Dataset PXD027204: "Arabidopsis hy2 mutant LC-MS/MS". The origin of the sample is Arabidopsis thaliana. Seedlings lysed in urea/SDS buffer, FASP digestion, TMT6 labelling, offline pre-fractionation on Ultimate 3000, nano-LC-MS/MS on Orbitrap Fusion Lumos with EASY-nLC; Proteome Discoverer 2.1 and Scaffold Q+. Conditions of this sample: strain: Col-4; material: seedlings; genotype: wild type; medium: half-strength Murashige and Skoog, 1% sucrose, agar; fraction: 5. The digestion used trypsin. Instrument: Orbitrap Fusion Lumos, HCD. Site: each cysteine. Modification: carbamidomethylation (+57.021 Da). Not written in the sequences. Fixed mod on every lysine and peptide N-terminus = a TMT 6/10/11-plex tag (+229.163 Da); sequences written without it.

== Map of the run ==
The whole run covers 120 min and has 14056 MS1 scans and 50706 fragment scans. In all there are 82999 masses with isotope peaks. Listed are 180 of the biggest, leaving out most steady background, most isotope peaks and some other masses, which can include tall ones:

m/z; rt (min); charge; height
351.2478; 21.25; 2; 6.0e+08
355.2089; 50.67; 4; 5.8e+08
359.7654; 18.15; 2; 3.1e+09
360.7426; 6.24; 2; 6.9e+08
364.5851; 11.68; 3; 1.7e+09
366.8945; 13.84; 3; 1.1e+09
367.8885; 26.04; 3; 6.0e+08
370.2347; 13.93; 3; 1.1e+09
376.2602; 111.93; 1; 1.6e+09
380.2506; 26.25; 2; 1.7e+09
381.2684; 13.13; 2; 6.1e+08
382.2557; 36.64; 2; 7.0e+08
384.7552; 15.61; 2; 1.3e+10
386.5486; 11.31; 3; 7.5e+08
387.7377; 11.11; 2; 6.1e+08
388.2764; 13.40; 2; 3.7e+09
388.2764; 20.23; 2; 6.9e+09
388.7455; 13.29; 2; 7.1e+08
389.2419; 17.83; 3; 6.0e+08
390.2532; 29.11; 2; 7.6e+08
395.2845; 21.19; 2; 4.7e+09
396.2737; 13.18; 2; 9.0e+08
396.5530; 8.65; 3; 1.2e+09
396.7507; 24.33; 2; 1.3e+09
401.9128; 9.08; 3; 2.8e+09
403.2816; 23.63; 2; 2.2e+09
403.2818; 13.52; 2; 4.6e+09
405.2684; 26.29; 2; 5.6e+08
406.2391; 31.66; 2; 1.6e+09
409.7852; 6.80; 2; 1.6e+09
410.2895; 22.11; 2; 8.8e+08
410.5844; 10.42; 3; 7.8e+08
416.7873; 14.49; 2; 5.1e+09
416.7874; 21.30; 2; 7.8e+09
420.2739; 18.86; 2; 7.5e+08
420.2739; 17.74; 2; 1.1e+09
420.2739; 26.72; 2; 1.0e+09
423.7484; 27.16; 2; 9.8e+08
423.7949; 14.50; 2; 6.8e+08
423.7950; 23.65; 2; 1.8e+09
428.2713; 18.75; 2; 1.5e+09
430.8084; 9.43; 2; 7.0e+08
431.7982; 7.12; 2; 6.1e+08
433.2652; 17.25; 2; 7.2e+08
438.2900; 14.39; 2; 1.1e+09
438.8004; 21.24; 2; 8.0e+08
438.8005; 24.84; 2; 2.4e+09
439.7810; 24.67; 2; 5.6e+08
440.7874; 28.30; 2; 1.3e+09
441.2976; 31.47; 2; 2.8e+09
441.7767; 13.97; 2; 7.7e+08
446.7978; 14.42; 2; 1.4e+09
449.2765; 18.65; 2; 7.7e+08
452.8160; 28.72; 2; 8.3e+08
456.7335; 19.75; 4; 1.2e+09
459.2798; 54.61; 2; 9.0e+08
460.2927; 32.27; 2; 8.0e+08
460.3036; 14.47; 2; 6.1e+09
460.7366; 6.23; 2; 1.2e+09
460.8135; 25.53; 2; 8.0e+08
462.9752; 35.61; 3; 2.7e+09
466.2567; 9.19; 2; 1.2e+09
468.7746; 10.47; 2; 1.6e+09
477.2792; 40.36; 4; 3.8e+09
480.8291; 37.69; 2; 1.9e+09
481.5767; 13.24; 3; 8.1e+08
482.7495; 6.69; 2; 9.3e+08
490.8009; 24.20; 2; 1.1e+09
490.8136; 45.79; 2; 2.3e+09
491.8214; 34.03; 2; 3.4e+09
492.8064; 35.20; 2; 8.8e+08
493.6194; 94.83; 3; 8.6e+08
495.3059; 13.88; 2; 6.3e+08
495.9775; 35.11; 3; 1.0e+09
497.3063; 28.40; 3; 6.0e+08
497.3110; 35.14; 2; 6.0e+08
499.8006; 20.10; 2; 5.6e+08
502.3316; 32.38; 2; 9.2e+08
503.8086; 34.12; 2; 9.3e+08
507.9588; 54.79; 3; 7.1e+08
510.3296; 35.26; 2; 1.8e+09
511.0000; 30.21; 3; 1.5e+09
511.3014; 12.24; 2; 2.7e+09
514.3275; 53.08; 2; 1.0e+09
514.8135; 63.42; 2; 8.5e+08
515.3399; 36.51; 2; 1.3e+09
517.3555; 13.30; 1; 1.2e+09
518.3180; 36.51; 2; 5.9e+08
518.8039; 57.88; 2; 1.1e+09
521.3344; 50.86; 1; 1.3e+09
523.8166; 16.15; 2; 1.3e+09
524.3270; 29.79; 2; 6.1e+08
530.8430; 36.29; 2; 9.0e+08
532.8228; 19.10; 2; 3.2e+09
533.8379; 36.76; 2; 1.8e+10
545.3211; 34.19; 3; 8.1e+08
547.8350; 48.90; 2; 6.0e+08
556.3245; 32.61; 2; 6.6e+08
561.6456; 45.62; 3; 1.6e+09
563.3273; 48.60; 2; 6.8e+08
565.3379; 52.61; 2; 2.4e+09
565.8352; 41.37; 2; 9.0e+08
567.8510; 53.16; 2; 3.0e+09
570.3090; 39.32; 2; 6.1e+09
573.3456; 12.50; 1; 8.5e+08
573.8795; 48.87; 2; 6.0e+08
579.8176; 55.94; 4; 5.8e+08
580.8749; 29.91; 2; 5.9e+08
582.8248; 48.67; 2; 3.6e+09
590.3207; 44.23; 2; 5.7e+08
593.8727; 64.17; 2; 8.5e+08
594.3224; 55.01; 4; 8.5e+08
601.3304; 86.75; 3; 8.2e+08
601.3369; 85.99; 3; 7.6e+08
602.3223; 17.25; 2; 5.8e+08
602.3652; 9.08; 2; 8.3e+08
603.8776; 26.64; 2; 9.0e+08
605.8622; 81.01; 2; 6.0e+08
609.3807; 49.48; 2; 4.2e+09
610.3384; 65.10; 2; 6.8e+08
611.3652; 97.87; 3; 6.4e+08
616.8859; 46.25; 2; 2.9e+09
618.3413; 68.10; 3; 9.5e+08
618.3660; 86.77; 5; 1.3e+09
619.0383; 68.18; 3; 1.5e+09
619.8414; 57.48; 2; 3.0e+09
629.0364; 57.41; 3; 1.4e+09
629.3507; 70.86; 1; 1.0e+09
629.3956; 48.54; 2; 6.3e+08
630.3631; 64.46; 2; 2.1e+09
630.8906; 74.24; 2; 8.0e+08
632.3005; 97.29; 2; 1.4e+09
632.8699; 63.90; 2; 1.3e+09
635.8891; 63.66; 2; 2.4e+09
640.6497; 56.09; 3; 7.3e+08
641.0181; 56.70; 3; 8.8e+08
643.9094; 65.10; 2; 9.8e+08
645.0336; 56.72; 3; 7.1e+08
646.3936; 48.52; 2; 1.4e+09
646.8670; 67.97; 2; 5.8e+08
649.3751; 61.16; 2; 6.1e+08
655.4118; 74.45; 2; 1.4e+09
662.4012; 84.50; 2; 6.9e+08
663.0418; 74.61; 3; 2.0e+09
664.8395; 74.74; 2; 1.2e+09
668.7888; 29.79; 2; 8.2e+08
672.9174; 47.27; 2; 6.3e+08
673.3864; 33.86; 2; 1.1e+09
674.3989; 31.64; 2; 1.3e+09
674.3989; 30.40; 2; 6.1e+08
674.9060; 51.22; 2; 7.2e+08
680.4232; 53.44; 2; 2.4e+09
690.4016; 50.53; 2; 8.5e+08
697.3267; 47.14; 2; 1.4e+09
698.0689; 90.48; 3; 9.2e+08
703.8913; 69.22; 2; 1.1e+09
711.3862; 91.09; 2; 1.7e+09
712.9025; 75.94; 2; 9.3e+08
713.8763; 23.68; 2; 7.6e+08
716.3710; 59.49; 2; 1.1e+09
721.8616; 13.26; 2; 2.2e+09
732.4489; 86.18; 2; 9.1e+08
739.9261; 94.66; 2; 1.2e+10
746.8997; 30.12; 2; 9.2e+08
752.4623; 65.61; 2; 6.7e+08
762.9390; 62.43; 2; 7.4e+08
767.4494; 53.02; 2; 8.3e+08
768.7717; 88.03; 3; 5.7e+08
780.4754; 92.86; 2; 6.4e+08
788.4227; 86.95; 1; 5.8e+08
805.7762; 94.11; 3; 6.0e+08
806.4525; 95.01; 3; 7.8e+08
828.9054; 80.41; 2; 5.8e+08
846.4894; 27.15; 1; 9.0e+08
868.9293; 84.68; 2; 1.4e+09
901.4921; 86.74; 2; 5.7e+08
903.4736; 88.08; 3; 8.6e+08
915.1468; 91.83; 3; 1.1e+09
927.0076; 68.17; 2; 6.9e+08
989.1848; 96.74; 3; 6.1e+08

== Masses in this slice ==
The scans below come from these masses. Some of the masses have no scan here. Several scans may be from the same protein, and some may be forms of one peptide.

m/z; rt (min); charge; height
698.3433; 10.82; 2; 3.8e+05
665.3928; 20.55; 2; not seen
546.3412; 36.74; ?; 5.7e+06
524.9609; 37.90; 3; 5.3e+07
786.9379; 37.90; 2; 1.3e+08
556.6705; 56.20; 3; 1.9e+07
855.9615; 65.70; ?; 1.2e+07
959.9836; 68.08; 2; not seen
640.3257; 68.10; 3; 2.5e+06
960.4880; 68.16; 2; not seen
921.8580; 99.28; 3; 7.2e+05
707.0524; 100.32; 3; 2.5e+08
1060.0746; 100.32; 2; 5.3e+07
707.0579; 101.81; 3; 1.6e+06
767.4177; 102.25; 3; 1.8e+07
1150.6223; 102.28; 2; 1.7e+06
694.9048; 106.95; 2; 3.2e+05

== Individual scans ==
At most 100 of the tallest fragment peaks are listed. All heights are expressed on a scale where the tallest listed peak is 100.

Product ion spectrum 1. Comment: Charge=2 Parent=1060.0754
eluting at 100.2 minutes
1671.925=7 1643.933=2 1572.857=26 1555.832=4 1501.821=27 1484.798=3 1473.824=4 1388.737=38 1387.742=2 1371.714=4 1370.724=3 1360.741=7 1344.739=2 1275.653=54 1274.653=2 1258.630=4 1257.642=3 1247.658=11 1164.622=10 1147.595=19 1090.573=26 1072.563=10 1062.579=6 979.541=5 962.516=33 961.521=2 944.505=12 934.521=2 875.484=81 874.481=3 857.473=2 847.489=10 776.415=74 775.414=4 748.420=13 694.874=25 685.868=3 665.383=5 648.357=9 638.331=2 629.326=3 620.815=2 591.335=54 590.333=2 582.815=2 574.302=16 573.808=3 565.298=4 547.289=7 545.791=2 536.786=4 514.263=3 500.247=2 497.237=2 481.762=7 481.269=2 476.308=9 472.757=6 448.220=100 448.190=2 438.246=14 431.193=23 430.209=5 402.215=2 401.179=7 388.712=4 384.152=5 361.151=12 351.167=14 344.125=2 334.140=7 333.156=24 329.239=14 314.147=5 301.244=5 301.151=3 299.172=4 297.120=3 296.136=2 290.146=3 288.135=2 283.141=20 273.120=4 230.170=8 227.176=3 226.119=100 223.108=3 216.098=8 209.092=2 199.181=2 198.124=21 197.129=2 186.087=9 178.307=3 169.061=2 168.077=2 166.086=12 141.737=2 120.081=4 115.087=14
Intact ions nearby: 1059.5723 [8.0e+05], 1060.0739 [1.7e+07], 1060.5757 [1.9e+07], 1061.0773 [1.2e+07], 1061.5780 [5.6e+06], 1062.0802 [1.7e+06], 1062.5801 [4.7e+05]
Candidate peptides: {"VFDGQVSQGQLIAVPQGF": "99%"}
Source protein: 12S seed storage protein CRA1 (CRA1, P15455)
Explained peaks:
120.08 → imm(F)
166.09 → y1
186.09 → GQ internal
197.13 → VP internal
198.12 → PQ-CO internal
199.18 → LI-CO internal
216.10 → SQ internal
223.11 → y2
226.12 → PQ internal
227.18 → LI internal
230.17 → intact tag
273.12 → SQG internal
283.14 → PQG internal
299.17 → GQL internal
301.24 → a1
314.15 → QGQ internal
329.24 → b1
333.16 → y3-H2O
334.14 → y3-NH3
351.17 → y3
401.18 → SQGQ internal
430.21 → y4-H2O
431.19 → y4-NH3
448.22 → y4
476.31 → b2
547.29 → y5
591.34 → b3
648.36 → b4
748.42 → a5
776.42 → b5
847.49 → a6
857.47 → b6-H2O
875.48 → b6
934.52 → a7
944.51 → b7-H2O
962.52 → b7
1062.58 → a8
1072.56 → b8-H2O
1090.57 → b8
1147.60 → b9
1247.66 → a10
1257.64 → b10-H2O
1258.63 → b10-NH3
1275.65 → b10
1360.74 → a11
1370.72 → b11-H2O
1371.71 → b11-NH3
1388.74 → b11
1473.82 → a12
1484.80 → b12-NH3
1501.82 → b12
1555.83 → b13-NH3
1572.86 → b13
1643.93 → a14
1671.93 → b14

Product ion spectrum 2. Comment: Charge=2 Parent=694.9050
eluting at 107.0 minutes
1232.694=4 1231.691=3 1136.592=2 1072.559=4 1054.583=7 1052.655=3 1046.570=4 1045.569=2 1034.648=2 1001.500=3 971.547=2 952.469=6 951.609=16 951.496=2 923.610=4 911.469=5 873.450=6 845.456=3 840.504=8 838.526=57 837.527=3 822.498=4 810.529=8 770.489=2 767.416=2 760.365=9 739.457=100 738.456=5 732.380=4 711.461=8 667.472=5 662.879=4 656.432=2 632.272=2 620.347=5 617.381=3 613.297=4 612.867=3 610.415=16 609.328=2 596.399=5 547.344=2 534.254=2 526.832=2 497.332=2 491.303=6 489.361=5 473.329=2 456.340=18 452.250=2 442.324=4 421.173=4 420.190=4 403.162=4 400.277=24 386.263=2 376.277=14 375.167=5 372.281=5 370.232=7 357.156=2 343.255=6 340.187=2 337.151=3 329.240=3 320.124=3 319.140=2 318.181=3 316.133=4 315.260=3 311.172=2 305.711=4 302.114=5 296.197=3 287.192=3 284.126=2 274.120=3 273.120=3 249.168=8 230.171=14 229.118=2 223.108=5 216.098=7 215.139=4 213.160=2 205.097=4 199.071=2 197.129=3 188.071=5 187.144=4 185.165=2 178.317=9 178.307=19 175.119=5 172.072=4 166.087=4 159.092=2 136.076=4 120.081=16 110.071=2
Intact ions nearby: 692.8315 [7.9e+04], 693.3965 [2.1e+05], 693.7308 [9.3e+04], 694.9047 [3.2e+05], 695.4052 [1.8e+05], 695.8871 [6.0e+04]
Candidate peptides: {"GLPLEVITNGF": "99%"}
Source protein: 12S seed storage protein CRA1 (CRA1, P15455)
Explained peaks:
120.08 → imm(F)
166.09 → y1
172.07 → NG internal
185.17 → VI-CO internal
187.14 → IT-CO internal
197.13 → IT-H2O internal
205.10 → y2-H2O
213.16 → VI internal
215.14 → IT internal
216.10 → TN internal
223.11 → y2
229.12 → EV internal
230.17 → intact tag
273.12 → TNG internal
287.19 → b1
319.14 → y3-H2O
320.12 → y3-NH3
337.15 → y3
340.19 → PLE internal
372.28 → a2
400.28 → b2
420.19 → y4-H2O
421.17 → y4-NH3
497.33 → b3
534.25 → y5-NH3
610.42 → b4
711.46 → a5
739.46 → b5
810.53 → a6
838.53 → b6
923.61 → a7
951.61 → b7
1034.65 → b8-H2O
1052.66 → b8

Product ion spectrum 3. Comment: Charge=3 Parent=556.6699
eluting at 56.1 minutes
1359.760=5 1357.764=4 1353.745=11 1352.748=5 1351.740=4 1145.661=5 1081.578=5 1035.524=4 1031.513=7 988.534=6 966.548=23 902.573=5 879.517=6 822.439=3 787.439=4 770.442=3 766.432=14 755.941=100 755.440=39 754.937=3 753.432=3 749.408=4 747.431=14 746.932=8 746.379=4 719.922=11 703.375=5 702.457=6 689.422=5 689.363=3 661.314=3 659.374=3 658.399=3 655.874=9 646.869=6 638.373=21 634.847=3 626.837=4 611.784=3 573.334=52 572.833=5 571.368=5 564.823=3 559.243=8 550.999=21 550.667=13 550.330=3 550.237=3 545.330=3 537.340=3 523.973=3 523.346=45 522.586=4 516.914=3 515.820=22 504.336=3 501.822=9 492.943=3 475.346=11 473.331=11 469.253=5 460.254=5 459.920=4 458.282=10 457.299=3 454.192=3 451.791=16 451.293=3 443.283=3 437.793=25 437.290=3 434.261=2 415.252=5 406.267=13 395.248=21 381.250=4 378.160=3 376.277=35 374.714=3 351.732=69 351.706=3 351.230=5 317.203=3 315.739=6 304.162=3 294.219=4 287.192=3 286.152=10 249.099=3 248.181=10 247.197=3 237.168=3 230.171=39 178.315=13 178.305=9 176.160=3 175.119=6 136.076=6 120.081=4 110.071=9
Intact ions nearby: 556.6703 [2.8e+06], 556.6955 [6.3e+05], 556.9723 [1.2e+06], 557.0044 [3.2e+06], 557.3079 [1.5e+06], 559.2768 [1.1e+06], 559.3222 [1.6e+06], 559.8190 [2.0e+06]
Candidate peptides: {"KDSLQDFK": "99%"}
Source protein: NADP-dependent malic enzyme 1 (NADP-ME1, O82191)
Explained peaks:
120.08 → imm(F)
230.17 → intact tag
294.22 → b1^2
351.73 → b2^2
374.71 → y4-H2O^2
376.28 → y1
395.25 → b3^2
451.79 → b4^2
515.82 → b5^2
523.35 → y2
550.67 → prec-H2O^3
551.00 → prec-NH3^3
564.82 → b6-NH3^2
573.33 → b6^2
638.37 → y3
646.87 → b7^2
702.46 → b2
749.41 → y4-NH3
766.43 → y4
879.52 → y5
902.57 → b4
966.55 → y6
1081.58 → y7
1145.66 → b6

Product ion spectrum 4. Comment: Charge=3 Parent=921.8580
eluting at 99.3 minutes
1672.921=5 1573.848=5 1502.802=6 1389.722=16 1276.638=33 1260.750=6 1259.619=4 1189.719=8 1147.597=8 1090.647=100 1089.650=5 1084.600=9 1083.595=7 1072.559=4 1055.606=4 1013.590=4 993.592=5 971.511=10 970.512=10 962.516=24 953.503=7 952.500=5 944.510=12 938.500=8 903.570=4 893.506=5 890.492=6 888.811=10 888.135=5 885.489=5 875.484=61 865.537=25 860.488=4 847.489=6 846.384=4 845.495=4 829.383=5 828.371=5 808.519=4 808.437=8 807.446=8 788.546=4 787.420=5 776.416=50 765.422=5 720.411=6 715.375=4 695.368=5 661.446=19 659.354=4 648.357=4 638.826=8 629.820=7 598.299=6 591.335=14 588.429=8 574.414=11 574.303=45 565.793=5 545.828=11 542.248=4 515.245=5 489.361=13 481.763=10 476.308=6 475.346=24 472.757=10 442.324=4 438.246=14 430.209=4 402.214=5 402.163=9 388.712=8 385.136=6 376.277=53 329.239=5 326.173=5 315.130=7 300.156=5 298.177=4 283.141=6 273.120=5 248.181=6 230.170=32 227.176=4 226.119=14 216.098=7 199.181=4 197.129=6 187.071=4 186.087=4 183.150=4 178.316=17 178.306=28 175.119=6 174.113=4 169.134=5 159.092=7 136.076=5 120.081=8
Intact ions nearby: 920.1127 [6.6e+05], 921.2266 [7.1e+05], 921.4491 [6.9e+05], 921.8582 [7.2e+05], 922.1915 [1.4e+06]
Candidate peptides: {"VFDGQVSQGQ[+0.9840]LIAVPQGFSVVK with an M+1 precursor": "90%"}
Source protein: 12S seed storage protein CRA1 (CRA1, P15455)
Explained peaks:
120.08 → imm(F)
169.13 → VP-CO internal
186.09 → GQ internal
187.07 → GQ[+0.9840] internal
197.13 → VP internal
199.18 → LI-CO internal
216.10 → SQ internal
226.12 → PQ internal
227.18 → LI internal
230.17 → intact tag
273.12 → SQG internal
283.14 → PQG internal
300.16 → GQ[+0.9840]L internal
315.13 → QGQ[+0.9840] internal
329.24 → b1
376.28 → y1
402.16 → SQGQ[+0.9840] internal
430.21 → PQGF internal
475.35 → y2
476.31 → b2
545.83 → y8^2
574.41 → y3
591.34 → b3
648.36 → b4
661.45 → y4
776.42 → b5
808.52 → y5
847.49 → a6
865.54 → y6
875.48 → b6
944.51 → b7-H2O
962.52 → b7
993.59 → y7
1072.56 → b8-H2O
1090.65 → y8
1147.60 → b9
1189.72 → y9
1259.62 → b10-NH3
1260.75 → y10
1276.64 → b10
1389.72 → b11
1502.80 → b12
1573.85 → b13
1672.92 → b14

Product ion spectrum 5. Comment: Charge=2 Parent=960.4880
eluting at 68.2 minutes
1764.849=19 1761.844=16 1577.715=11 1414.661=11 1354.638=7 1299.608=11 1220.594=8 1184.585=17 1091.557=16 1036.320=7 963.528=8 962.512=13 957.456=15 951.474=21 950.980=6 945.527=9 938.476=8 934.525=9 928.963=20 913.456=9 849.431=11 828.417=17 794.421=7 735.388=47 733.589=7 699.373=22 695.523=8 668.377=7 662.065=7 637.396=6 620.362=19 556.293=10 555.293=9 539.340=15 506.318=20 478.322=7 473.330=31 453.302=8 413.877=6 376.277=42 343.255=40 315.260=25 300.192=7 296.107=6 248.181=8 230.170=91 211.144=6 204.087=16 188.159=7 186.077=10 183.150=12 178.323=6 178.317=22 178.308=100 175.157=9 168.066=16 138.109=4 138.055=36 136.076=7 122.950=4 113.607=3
Candidate peptides: {"LYNDNLEECYK with an M+1 precursor": "99%"}
Source protein: Guanylate kinase 1 (GK-1, P93757) (or a close relative)
Explained peaks:
136.08 → imm(Y)
230.17 → intact tag
315.26 → a1
343.26 → b1
376.28 → y1
478.32 → a2
506.32 → b2
539.34 → y2
620.36 → b3
699.37 → y3
735.39 → b4
828.42 → y4
849.43 → b5
934.53 → a6
950.98 → prec-H2O^2
951.47 → prec-NH3^2
957.46 → y5
962.51 → b6
1091.56 → b7
1184.59 → y7
1220.59 → b8
1299.61 → y8

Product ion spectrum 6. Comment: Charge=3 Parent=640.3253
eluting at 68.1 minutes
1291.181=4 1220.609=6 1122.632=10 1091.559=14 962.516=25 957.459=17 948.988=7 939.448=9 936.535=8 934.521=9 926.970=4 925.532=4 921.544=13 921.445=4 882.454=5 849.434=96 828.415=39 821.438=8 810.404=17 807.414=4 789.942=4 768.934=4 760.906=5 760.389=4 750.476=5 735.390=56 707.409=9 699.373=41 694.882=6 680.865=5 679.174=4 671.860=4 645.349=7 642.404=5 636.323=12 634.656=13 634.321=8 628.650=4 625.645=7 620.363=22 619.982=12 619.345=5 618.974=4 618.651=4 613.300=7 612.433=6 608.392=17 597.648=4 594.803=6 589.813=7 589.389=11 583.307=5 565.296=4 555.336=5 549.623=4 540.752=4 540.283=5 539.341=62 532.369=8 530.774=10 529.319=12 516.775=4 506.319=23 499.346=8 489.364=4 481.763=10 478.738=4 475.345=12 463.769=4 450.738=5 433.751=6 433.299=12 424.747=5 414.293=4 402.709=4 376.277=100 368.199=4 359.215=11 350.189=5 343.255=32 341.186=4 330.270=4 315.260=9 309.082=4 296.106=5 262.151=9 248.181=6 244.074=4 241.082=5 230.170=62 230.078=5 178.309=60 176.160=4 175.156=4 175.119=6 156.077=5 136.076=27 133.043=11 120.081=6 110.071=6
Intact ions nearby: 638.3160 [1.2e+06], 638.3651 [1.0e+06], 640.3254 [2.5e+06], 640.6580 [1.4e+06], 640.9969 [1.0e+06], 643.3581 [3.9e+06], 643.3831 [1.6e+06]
Candidate peptides: {"LYNDNLEECYK": "99%"}
Source protein: Guanylate kinase 1 (GK-1, P93757) (or a close relative)
Explained peaks:
133.04 → imm(C(cam))
136.08 → imm(Y)
230.08 → ND internal
230.17 → intact tag
315.26 → a1
343.26 → b1
350.19 → y3^2
376.28 → y1
506.32 → b2
539.34 → y2
620.36 → b3
634.32 → prec-H2O^3
634.66 → prec-NH3^3
699.37 → y3
735.39 → b4
810.40 → y4-H2O
821.44 → a5
828.42 → y4
849.43 → b5
934.52 → a6
939.45 → y5-H2O
957.46 → y5
962.52 → b6
1091.56 → b7
1220.61 → b8

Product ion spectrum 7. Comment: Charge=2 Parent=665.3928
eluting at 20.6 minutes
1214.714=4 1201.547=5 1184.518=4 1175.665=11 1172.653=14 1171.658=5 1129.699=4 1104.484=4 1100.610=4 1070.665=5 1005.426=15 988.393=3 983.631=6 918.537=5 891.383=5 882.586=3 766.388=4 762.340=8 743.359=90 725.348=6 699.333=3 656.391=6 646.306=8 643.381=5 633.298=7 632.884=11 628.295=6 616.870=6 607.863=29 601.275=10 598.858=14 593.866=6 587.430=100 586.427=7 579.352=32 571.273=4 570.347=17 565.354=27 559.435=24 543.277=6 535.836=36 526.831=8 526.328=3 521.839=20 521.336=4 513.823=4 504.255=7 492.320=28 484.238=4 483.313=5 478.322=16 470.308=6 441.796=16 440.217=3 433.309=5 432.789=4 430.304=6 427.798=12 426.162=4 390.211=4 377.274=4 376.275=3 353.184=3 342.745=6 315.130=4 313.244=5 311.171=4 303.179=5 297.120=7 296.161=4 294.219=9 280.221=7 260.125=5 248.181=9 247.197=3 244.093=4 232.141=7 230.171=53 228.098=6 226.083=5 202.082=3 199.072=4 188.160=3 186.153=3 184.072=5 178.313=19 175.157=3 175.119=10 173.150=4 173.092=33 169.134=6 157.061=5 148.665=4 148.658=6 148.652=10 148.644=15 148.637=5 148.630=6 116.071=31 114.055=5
Candidate peptides: {"KPPTTSSGP": "99%"}
Source protein: Vacuolar protein sorting-associated protein 29 (VPS29, Q9STT2)
Explained peaks:
116.07 → y1
173.09 → y2
230.17 → intact tag
260.13 → y3
296.16 → PPT internal
432.79 → b4-H2O^2
441.80 → b4^2
483.31 → b5-H2O^2
484.24 → PPTTS internal
492.32 → b5^2
526.83 → b6-H2O^2
535.84 → b6^2
559.44 → a1
570.35 → b7-H2O^2
571.27 → PPTTSS internal
579.35 → b7^2
587.43 → b1
598.86 → b8-H2O^2
607.86 → b8^2
628.30 → y7-H2O
646.31 → y7
656.39 → prec-H2O^2
725.35 → y8-H2O
743.36 → y8
882.59 → b4
983.63 → b5
1070.67 → b6
1214.71 → b8

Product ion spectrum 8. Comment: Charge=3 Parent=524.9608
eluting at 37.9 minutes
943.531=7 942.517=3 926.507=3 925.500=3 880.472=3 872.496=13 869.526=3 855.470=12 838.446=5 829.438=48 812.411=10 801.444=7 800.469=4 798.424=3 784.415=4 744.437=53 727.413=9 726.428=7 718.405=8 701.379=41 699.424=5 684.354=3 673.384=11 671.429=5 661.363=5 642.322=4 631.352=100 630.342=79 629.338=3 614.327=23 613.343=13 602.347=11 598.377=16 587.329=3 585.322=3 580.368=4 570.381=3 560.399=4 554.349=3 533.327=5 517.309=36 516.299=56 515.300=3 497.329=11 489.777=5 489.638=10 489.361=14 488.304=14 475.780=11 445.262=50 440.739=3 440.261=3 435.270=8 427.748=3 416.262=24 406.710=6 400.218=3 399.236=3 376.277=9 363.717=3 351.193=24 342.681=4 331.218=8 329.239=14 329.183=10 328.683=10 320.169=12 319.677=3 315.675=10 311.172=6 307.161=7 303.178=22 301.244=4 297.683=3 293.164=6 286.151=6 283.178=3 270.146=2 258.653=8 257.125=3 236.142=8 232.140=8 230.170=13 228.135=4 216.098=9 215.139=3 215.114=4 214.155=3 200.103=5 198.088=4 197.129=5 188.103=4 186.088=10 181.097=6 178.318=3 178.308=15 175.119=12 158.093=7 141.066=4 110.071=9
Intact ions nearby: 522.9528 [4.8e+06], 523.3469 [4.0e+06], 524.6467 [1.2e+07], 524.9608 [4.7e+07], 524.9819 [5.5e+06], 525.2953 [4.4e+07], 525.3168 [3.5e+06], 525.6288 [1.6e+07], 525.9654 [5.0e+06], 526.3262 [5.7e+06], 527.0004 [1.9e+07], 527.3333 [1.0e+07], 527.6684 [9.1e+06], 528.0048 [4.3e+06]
Candidate peptides: {"TNANAQINTLAGR": "99%"}
Source protein: 12S seed storage protein CRA1 (CRA1, P15455)
Explained peaks:
158.09 → y1-NH3
175.12 → y1
186.09 → NA internal
188.10 → NT-CO internal
197.13 → TL-H2O internal
198.09 → NT-H2O internal
200.10 → AQ internal
215.11 → y2-NH3
215.14 → TL internal
216.10 → NT internal
228.14 → IN internal
230.17 → intact tag
232.14 → y2
257.13 → ANA internal
286.15 → y3-NH3
303.18 → y3
311.17 → INT-H2O internal
329.18 → INT internal
331.22 → b1
363.72 → y7-H2O^2
399.24 → y4-NH3
400.22 → NTLA internal
416.26 → y4
427.75 → y8-H2O^2
445.26 → b2
488.30 → a3
516.30 → b3
517.31 → y5
602.35 → a4
613.34 → y6-H2O
614.33 → y6-NH3
630.34 → b4
631.35 → y6
673.38 → a5
684.35 → b5-NH3
701.38 → b5
726.43 → y7-H2O
727.41 → y7-NH3
744.44 → y7
801.44 → a6
812.41 → b6-NH3
829.44 → b6
855.47 → y8-NH3
872.50 → y8
925.50 → b7-NH3
926.51 → y9-NH3
942.52 → b7
943.53 → y9

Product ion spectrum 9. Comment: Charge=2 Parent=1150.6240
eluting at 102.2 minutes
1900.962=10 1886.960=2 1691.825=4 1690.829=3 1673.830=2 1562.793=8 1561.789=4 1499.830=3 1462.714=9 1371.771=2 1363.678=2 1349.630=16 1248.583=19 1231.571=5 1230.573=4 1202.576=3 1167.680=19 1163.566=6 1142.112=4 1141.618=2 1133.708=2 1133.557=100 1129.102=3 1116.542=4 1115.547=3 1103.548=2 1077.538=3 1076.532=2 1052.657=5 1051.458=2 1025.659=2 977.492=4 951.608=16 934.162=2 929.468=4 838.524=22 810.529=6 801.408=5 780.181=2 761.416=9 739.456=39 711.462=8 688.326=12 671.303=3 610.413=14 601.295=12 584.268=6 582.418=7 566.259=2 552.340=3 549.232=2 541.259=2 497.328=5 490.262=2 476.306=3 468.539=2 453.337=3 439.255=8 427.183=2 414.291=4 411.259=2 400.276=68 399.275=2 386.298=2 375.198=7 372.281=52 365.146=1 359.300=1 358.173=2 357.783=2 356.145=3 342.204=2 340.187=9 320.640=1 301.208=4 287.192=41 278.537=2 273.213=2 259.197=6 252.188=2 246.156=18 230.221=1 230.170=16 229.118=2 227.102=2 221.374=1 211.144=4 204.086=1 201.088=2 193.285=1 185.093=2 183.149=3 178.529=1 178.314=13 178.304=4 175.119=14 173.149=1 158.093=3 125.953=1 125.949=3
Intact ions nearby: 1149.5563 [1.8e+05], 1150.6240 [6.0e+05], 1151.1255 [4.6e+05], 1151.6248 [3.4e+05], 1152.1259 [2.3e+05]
Compared with scan 2, this peptide measures about 911.44 Da heavier. Recurring here: scan 2's b1, b2, b3, b4, b5, b6, b7 and b8. Moved by the same mass: that scan's y3 to 1248.58 (y11 here).
Candidate peptides: {"GLPLEVITN[+0.9840]GFQISPEEAR": "99%"}
Source protein: 12S seed storage protein CRA1 (CRA1, P15455)
Explained peaks:
158.09 → y1-NH3
175.12 → y1
183.15 → LP-CO internal
185.09 → SP internal
201.09 → EA internal
211.14 → LP internal
227.10 → PE internal
229.12 → EV internal
230.17 → intact tag
246.16 → y2
259.20 → a1
287.19 → b1
340.19 → PLE internal
342.20 → LEV internal
356.15 → PEE internal
358.17 → y3-NH3
372.28 → a2
375.20 → y3
400.28 → b2
427.18 → PEEA internal
439.26 → PLEV internal
497.33 → b3
552.34 → PLEVI internal
582.42 → a4
584.27 → y5-NH3
601.30 → y5
610.41 → b4
671.30 → y6-NH3
688.33 → y6
711.46 → a5
739.46 → b5
801.41 → y7
810.53 → a6
838.52 → b6
929.47 → y8
951.61 → b7
1052.66 → b8
1076.53 → y9
1115.55 → y10-H2O
1116.54 → y10-NH3
1133.56 → y10
1141.62 → prec-H2O^2
1142.11 → prec-NH3^2
1167.68 → b9
1230.57 → y11-H2O
1231.57 → y11-H2O isotope
1248.58 → y11
1349.63 → y12
1371.77 → b11
1462.71 → y13
1499.83 → b12
1561.79 → y14
1562.79 → y14 isotope
1690.83 → y15
1691.83 → y15 isotope
1900.96 → y17

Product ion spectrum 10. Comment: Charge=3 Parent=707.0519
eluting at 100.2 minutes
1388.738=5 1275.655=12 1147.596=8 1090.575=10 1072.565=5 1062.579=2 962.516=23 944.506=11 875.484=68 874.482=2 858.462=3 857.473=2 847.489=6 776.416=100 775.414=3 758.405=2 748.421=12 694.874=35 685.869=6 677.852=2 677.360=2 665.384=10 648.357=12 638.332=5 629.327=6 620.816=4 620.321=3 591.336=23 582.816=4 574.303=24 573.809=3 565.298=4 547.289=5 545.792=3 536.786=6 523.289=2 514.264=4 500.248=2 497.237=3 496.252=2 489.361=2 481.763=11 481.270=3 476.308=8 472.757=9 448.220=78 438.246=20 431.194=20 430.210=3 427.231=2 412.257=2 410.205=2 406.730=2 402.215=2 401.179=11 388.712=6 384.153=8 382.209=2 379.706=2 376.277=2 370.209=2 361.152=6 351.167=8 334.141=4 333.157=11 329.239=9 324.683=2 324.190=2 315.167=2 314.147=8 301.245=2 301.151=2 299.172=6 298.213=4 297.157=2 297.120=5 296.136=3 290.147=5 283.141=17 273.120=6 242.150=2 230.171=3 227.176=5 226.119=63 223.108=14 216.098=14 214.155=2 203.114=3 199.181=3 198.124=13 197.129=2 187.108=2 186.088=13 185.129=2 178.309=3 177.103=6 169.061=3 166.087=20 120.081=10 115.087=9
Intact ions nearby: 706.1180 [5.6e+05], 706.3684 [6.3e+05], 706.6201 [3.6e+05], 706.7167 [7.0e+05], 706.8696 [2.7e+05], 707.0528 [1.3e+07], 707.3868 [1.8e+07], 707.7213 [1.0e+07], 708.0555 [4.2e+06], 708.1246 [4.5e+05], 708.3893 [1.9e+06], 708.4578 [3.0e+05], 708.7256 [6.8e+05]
The same neutral mass as scan 1, in a different charge state and at about the same time. The peaks in common include that scan's b9, b10, b11, y1, y2, y3, y4 and y5.
Candidate peptides: {"VFDGQVSQGQLIAVPQGF": "99%"}
Source protein: 12S seed storage protein CRA1 (CRA1, P15455)
Explained peaks:
120.08 → imm(F)
166.09 → y1
185.13 → IA internal
186.09 → GQ internal
187.11 → VS internal
197.13 → VP internal
198.12 → PQ-CO internal
199.18 → LI-CO internal
214.16 → QL-CO internal
216.10 → SQ internal
223.11 → y2
226.12 → PQ internal
227.18 → LI internal
230.17 → intact tag
242.15 → QL internal
273.12 → SQG internal
283.14 → PQG internal
297.16 → QVS-H2O internal
298.21 → LIA internal
299.17 → GQL internal
301.25 → a1
314.15 → QGQ internal
315.17 → QVS internal
329.24 → b1
333.16 → y3-H2O
334.14 → y3-NH3
351.17 → y3
382.21 → VPQG internal
401.18 → SQGQ internal
412.26 → GQLI internal
427.23 → QGQL internal
430.21 → y4-H2O
431.19 → y4-NH3
448.22 → y4
476.31 → b2
547.29 → y5
591.34 → b3
648.36 → b4
748.42 → a5
758.41 → b5-H2O
776.42 → b5
847.49 → a6
857.47 → b6-H2O
858.46 → b6-NH3
875.48 → b6
944.51 → b7-H2O
962.52 → b7
1062.58 → a8
1072.57 → b8-H2O
1090.58 → b8
1147.60 → b9
1275.66 → b10
1388.74 → b11

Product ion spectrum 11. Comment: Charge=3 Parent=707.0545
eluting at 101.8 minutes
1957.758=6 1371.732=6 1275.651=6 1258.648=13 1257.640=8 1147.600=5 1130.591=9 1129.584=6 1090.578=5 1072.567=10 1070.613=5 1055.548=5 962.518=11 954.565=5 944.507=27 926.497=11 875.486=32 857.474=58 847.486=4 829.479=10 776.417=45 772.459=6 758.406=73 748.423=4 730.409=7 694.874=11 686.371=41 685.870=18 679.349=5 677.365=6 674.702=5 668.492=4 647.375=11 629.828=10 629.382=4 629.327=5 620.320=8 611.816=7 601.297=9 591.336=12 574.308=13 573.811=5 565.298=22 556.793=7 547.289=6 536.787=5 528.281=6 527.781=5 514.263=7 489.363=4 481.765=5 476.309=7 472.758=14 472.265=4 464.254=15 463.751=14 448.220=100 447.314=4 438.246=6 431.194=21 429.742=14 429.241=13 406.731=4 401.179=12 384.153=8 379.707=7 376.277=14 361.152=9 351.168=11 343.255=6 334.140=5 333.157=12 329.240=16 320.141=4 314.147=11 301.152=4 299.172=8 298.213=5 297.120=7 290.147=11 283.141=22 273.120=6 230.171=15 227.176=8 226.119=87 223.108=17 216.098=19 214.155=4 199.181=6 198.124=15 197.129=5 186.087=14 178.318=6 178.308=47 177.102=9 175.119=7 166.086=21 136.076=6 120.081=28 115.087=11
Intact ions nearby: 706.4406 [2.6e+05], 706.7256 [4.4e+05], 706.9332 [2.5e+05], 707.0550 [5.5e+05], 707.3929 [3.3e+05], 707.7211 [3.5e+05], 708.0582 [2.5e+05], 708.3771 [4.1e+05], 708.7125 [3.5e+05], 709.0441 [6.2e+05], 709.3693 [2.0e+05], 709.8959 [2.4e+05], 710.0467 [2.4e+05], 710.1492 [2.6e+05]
The same neutral mass as scan 1, at another charge, but 2 min later. Recurring here: scan 1's b8, b9, b10, y1, y2, y3, y4 and y5.
Candidate peptides: {"VFDGQVSQGQLIAVPQGF": "99%"}
Source protein: 12S seed storage protein CRA1 (CRA1, P15455)
Explained peaks:
120.08 → imm(F)
166.09 → y1
186.09 → GQ internal
197.13 → VP internal
198.12 → PQ-CO internal
199.18 → LI-CO internal
216.10 → SQ internal
223.11 → y2
226.12 → PQ internal
227.18 → LI internal
230.17 → intact tag
273.12 → SQG internal
283.14 → PQG internal
298.21 → LIA internal
299.17 → GQL internal
314.15 → QGQ internal
329.24 → b1
333.16 → y3-H2O
334.14 → y3-NH3
351.17 → y3
401.18 → SQGQ internal
431.19 → y4-NH3
448.22 → y4
476.31 → b2
547.29 → y5
591.34 → b3
601.30 → y6-NH3
748.42 → a5
758.41 → b5-H2O
776.42 → b5
847.49 → a6
857.47 → b6-H2O
875.49 → b6
944.51 → b7-H2O
962.52 → b7
1072.57 → b8-H2O
1090.58 → b8
1129.58 → b9-H2O
1130.59 → b9-H2O isotope
1147.60 → b9
1257.64 → b10-H2O
1275.65 → b10

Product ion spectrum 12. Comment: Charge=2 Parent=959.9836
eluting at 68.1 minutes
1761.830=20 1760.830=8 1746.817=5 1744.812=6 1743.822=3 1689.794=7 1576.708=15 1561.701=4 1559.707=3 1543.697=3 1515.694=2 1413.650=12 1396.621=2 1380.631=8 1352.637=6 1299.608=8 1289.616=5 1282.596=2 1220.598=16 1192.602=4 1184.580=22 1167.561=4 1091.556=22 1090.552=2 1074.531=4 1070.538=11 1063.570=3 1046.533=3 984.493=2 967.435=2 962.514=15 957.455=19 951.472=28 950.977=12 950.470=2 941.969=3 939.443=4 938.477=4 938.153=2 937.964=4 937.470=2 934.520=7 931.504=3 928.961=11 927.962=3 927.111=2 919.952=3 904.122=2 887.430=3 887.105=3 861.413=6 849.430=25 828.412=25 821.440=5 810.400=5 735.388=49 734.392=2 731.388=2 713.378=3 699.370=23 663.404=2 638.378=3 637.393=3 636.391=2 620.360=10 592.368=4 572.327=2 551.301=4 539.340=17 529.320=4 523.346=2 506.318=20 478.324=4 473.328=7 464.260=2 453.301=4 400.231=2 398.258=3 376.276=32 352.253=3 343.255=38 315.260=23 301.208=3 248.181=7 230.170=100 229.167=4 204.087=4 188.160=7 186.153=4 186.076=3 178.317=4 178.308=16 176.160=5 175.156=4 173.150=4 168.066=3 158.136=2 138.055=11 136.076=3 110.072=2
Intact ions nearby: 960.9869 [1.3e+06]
The same neutral mass as scan 6, at another charge and at about the same time. The peaks in common include scan 6's b6, b7, b8, y1, y2, y3, y4 and y5.
Candidate peptides: {"LYNDNLEECYK": "99%"}
Source protein: Guanylate kinase 1 (GK-1, P93757) (or a close relative)
Explained peaks:
136.08 → imm(Y)
230.17 → intact tag
315.26 → a1
343.26 → b1
376.28 → y1
478.32 → a2
506.32 → b2
539.34 → y2
592.37 → a3
620.36 → b3
699.37 → y3
735.39 → b4
810.40 → y4-H2O
821.44 → a5
828.41 → y4
849.43 → b5
934.52 → a6
939.44 → y5-H2O
950.98 → prec-H2O^2
951.47 → prec-NH3^2
957.46 → y5
962.51 → b6
1070.54 → y6
1074.53 → b7-NH3
1091.56 → b7
1167.56 → y7-NH3
1184.58 → y7
1192.60 → a8
1220.60 → b8
1299.61 → y8
1352.64 → a9
1380.63 → b9
1396.62 → y9-NH3
1413.65 → y9
1515.69 → a10
1543.70 → b10
1576.71 → y10

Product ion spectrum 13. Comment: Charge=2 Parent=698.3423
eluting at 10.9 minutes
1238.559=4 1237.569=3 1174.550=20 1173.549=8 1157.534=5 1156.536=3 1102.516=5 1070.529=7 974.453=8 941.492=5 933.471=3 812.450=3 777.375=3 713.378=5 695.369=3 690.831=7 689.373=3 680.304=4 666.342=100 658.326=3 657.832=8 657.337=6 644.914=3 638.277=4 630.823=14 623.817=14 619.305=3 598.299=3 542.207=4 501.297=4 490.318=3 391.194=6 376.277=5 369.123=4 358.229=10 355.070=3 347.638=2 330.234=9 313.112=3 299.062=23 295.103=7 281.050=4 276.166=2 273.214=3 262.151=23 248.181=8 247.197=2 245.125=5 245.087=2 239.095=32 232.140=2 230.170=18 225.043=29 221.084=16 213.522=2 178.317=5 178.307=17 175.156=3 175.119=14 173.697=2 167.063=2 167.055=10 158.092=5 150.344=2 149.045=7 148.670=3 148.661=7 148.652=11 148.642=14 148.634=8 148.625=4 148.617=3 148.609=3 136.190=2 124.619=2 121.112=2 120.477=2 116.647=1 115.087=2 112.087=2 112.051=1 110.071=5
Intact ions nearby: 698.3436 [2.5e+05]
Candidate peptides: {"QM[+15.9949]NASVEESR": "90%"}
Source protein: NADP-dependent malic enzyme 1 (NADP-ME1, O82191)
Explained peaks:
112.09 → imm(R-NH3)
158.09 → y1-NH3
175.12 → y1
230.17 → intact tag
245.13 → y2-NH3
262.15 → y2
330.23 → a1
358.23 → b1
391.19 → y3
619.31 → b3
666.34 → prec-CH4SO^2
713.38 → b5-CH4SO
777.38 → b5
812.45 → b6-CH4SO
941.49 → b7-CH4SO
974.45 → y9-CH4SO
1070.53 → b8-CH4SO

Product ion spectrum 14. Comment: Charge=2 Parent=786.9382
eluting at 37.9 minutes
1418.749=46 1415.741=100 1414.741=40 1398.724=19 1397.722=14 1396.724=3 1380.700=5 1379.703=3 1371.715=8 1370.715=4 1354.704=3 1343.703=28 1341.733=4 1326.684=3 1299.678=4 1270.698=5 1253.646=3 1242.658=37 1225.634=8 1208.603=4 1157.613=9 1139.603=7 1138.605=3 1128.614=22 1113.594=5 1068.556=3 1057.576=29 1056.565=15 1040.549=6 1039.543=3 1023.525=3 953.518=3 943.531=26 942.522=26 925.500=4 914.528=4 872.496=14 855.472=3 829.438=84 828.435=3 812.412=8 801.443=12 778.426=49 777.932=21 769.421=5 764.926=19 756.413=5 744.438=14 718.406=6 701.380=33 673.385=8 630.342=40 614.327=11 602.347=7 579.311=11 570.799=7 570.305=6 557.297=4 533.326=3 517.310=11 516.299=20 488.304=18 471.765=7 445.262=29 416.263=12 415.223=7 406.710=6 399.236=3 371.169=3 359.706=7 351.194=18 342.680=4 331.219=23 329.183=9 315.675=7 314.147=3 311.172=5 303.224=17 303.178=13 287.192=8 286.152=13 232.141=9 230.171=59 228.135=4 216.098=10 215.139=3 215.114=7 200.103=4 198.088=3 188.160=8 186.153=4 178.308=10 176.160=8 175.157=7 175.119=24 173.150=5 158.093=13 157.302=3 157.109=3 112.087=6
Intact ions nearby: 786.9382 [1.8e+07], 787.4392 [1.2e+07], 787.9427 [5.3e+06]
Same neutral mass as scan 8, in a different charge state and at about the same time. Shared peaks include scan 8's y1, y2, y3, y4, y5, y7, y8 and y9.
Candidate peptides: {"TNANAQINTLAGR": "99%"}
Source protein: 12S seed storage protein CRA1 (CRA1, P15455)
Explained peaks:
112.09 → imm(R-NH3)
157.11 → y1-H2O
158.09 → y1-NH3
175.12 → y1
198.09 → NT-H2O internal
200.10 → AQ internal
215.11 → y2-NH3
215.14 → TL internal
216.10 → NT internal
228.14 → IN internal
230.17 → intact tag
232.14 → y2
286.15 → y3-NH3
303.18 → y3
303.22 → a1
311.17 → INT-H2O internal
314.15 → NAQ internal
329.18 → INT internal
331.22 → b1
371.17 → NANA internal
399.24 → y4-NH3
416.26 → y4
445.26 → b2
488.30 → a3
516.30 → b3
517.31 → y5
602.35 → a4
614.33 → y6-NH3
630.34 → b4
673.39 → a5
701.38 → b5
744.44 → y7
777.93 → prec-H2O^2
778.43 → prec-NH3^2
801.44 → a6
812.41 → b6-NH3
829.44 → b6
855.47 → y8-NH3
872.50 → y8
914.53 → a7
925.50 → b7-NH3
942.52 → b7
943.53 → y9
1039.54 → b8-NH3
1040.55 → y10-NH3
1056.57 → b8
1057.58 → y10
1128.61 → y11
1139.60 → b9-H2O
1157.61 → b9
1225.63 → y12-NH3
1242.66 → y12
1270.70 → b10
1341.73 → b11

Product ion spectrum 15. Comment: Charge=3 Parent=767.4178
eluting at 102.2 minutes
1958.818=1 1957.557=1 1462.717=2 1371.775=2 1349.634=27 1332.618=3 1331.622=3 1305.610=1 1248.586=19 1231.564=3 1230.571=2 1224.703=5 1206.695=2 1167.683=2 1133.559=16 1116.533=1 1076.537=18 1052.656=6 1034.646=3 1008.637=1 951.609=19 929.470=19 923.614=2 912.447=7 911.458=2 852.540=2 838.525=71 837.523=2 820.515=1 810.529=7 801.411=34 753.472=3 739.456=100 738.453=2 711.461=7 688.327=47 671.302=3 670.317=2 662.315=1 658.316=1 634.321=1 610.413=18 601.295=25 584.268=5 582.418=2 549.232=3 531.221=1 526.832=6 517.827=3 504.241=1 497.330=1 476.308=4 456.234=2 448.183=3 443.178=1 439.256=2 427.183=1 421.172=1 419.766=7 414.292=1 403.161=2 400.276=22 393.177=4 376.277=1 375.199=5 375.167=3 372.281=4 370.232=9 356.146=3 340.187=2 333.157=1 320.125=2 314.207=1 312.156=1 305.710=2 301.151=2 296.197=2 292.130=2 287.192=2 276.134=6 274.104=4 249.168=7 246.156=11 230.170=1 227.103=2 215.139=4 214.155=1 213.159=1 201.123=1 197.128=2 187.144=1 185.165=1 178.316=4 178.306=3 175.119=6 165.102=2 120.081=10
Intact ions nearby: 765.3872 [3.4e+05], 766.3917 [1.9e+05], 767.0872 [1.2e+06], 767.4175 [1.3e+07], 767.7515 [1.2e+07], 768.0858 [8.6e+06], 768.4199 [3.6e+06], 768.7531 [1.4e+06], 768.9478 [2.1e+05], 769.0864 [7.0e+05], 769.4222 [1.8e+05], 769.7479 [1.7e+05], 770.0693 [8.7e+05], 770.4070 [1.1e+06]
The same neutral mass as scan 9, at another charge and at about the same time. Recurring here: that scan's y6, y7, y8, y9, y10, y11, y12 and y13.
Candidate peptides: {"GLPLEVITN[+0.9840]GFQISPEEAR": "99%"}
Source protein: 12S seed storage protein CRA1 (CRA1, P15455)
Explained peaks:
120.08 → imm(F)
175.12 → y1
185.17 → VI-CO internal
187.14 → IT-CO internal
197.13 → IT-H2O internal
201.12 → IS internal
213.16 → VI internal
215.14 → IT internal
227.10 → PE internal
230.17 → intact tag
246.16 → y2
274.10 → TN[+0.9840]G internal
276.13 → FQ internal
287.19 → b1
296.20 → VIT-H2O internal
301.15 → y5^2
314.21 → VIT internal
320.13 → N[+0.9840]GF internal
333.16 → GFQ internal
340.19 → PLE internal
356.15 → PEE internal
372.28 → a2
375.20 → y3
400.28 → b2
421.17 → TN[+0.9840]GF internal
427.18 → PEEA internal
439.26 → PLEV internal
443.18 → SPEE internal
448.18 → N[+0.9840]GFQ internal
456.23 → y8-H2O^2
497.33 → b3
504.24 → y4
582.42 → a4
584.27 → y5-NH3
601.30 → y5
610.41 → b4
670.32 → y6-H2O
671.30 → y6-NH3
688.33 → y6
711.46 → a5
739.46 → b5
801.41 → y7
810.53 → a6
820.52 → b6-H2O
838.53 → b6
911.46 → y8-H2O
912.45 → y8-NH3
923.61 → a7
929.47 → y8
951.61 → b7
1034.65 → b8-H2O
1052.66 → b8
1076.54 → y9
1116.53 → y10-NH3
1133.56 → y10
1167.68 → b9
1206.70 → b10-H2O
1224.70 → b10
1230.57 → y11-H2O
1231.56 → y11-NH3
1248.59 → y11
1331.62 → y12-H2O
1332.62 → y12-NH3
1349.63 → y12
1371.78 → b11
1462.72 → y13

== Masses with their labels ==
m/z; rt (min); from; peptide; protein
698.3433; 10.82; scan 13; QM[+15.9949]NASVEESR; NADP-ME1
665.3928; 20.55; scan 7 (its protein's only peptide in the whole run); KPPTTSSGP; VPS29 (rests on one peptide)
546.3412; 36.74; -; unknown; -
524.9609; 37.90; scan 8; TNANAQINTLAGR; CRA1
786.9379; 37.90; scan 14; TNANAQINTLAGR; CRA1
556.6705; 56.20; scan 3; KDSLQDFK; NADP-ME1
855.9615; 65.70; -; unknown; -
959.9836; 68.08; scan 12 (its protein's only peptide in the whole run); LYNDNLEECYK; GK-1 (or a close relative) (rests on one peptide)
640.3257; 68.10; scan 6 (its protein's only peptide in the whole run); LYNDNLEECYK; GK-1 (or a close relative) (rests on one peptide)
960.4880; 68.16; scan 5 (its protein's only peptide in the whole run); LYNDNLEECYK with an M+1 precursor; GK-1 (or a close relative) (rests on one peptide)
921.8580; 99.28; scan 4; VFDGQVSQGQ[+0.9840]LIAVPQGFSVVK with an M+1 precursor; CRA1
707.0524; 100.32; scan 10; VFDGQVSQGQLIAVPQGF; CRA1
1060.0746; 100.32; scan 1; VFDGQVSQGQLIAVPQGF; CRA1
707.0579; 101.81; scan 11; VFDGQVSQGQLIAVPQGF; CRA1
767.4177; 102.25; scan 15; GLPLEVITN[+0.9840]GFQISPEEAR; CRA1
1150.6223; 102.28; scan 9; GLPLEVITN[+0.9840]GFQISPEEAR; CRA1
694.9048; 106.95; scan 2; GLPLEVITNGF; CRA1

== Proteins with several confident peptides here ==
- Scans 1, 2, 4, 8, 9, 10, 11, 14 and 15: 5 peptides of 12S seed storage protein CRA1 (CRA1, P15455). These scans cover residues 373-394, 408-420 and 426-444 of its 472 residues.
- Scans 3 and 13: 2 peptides of NADP-dependent malic enzyme 1 (NADP-ME1, O82191). These scans cover residues 347-356 and 373-380 of its 581 residues.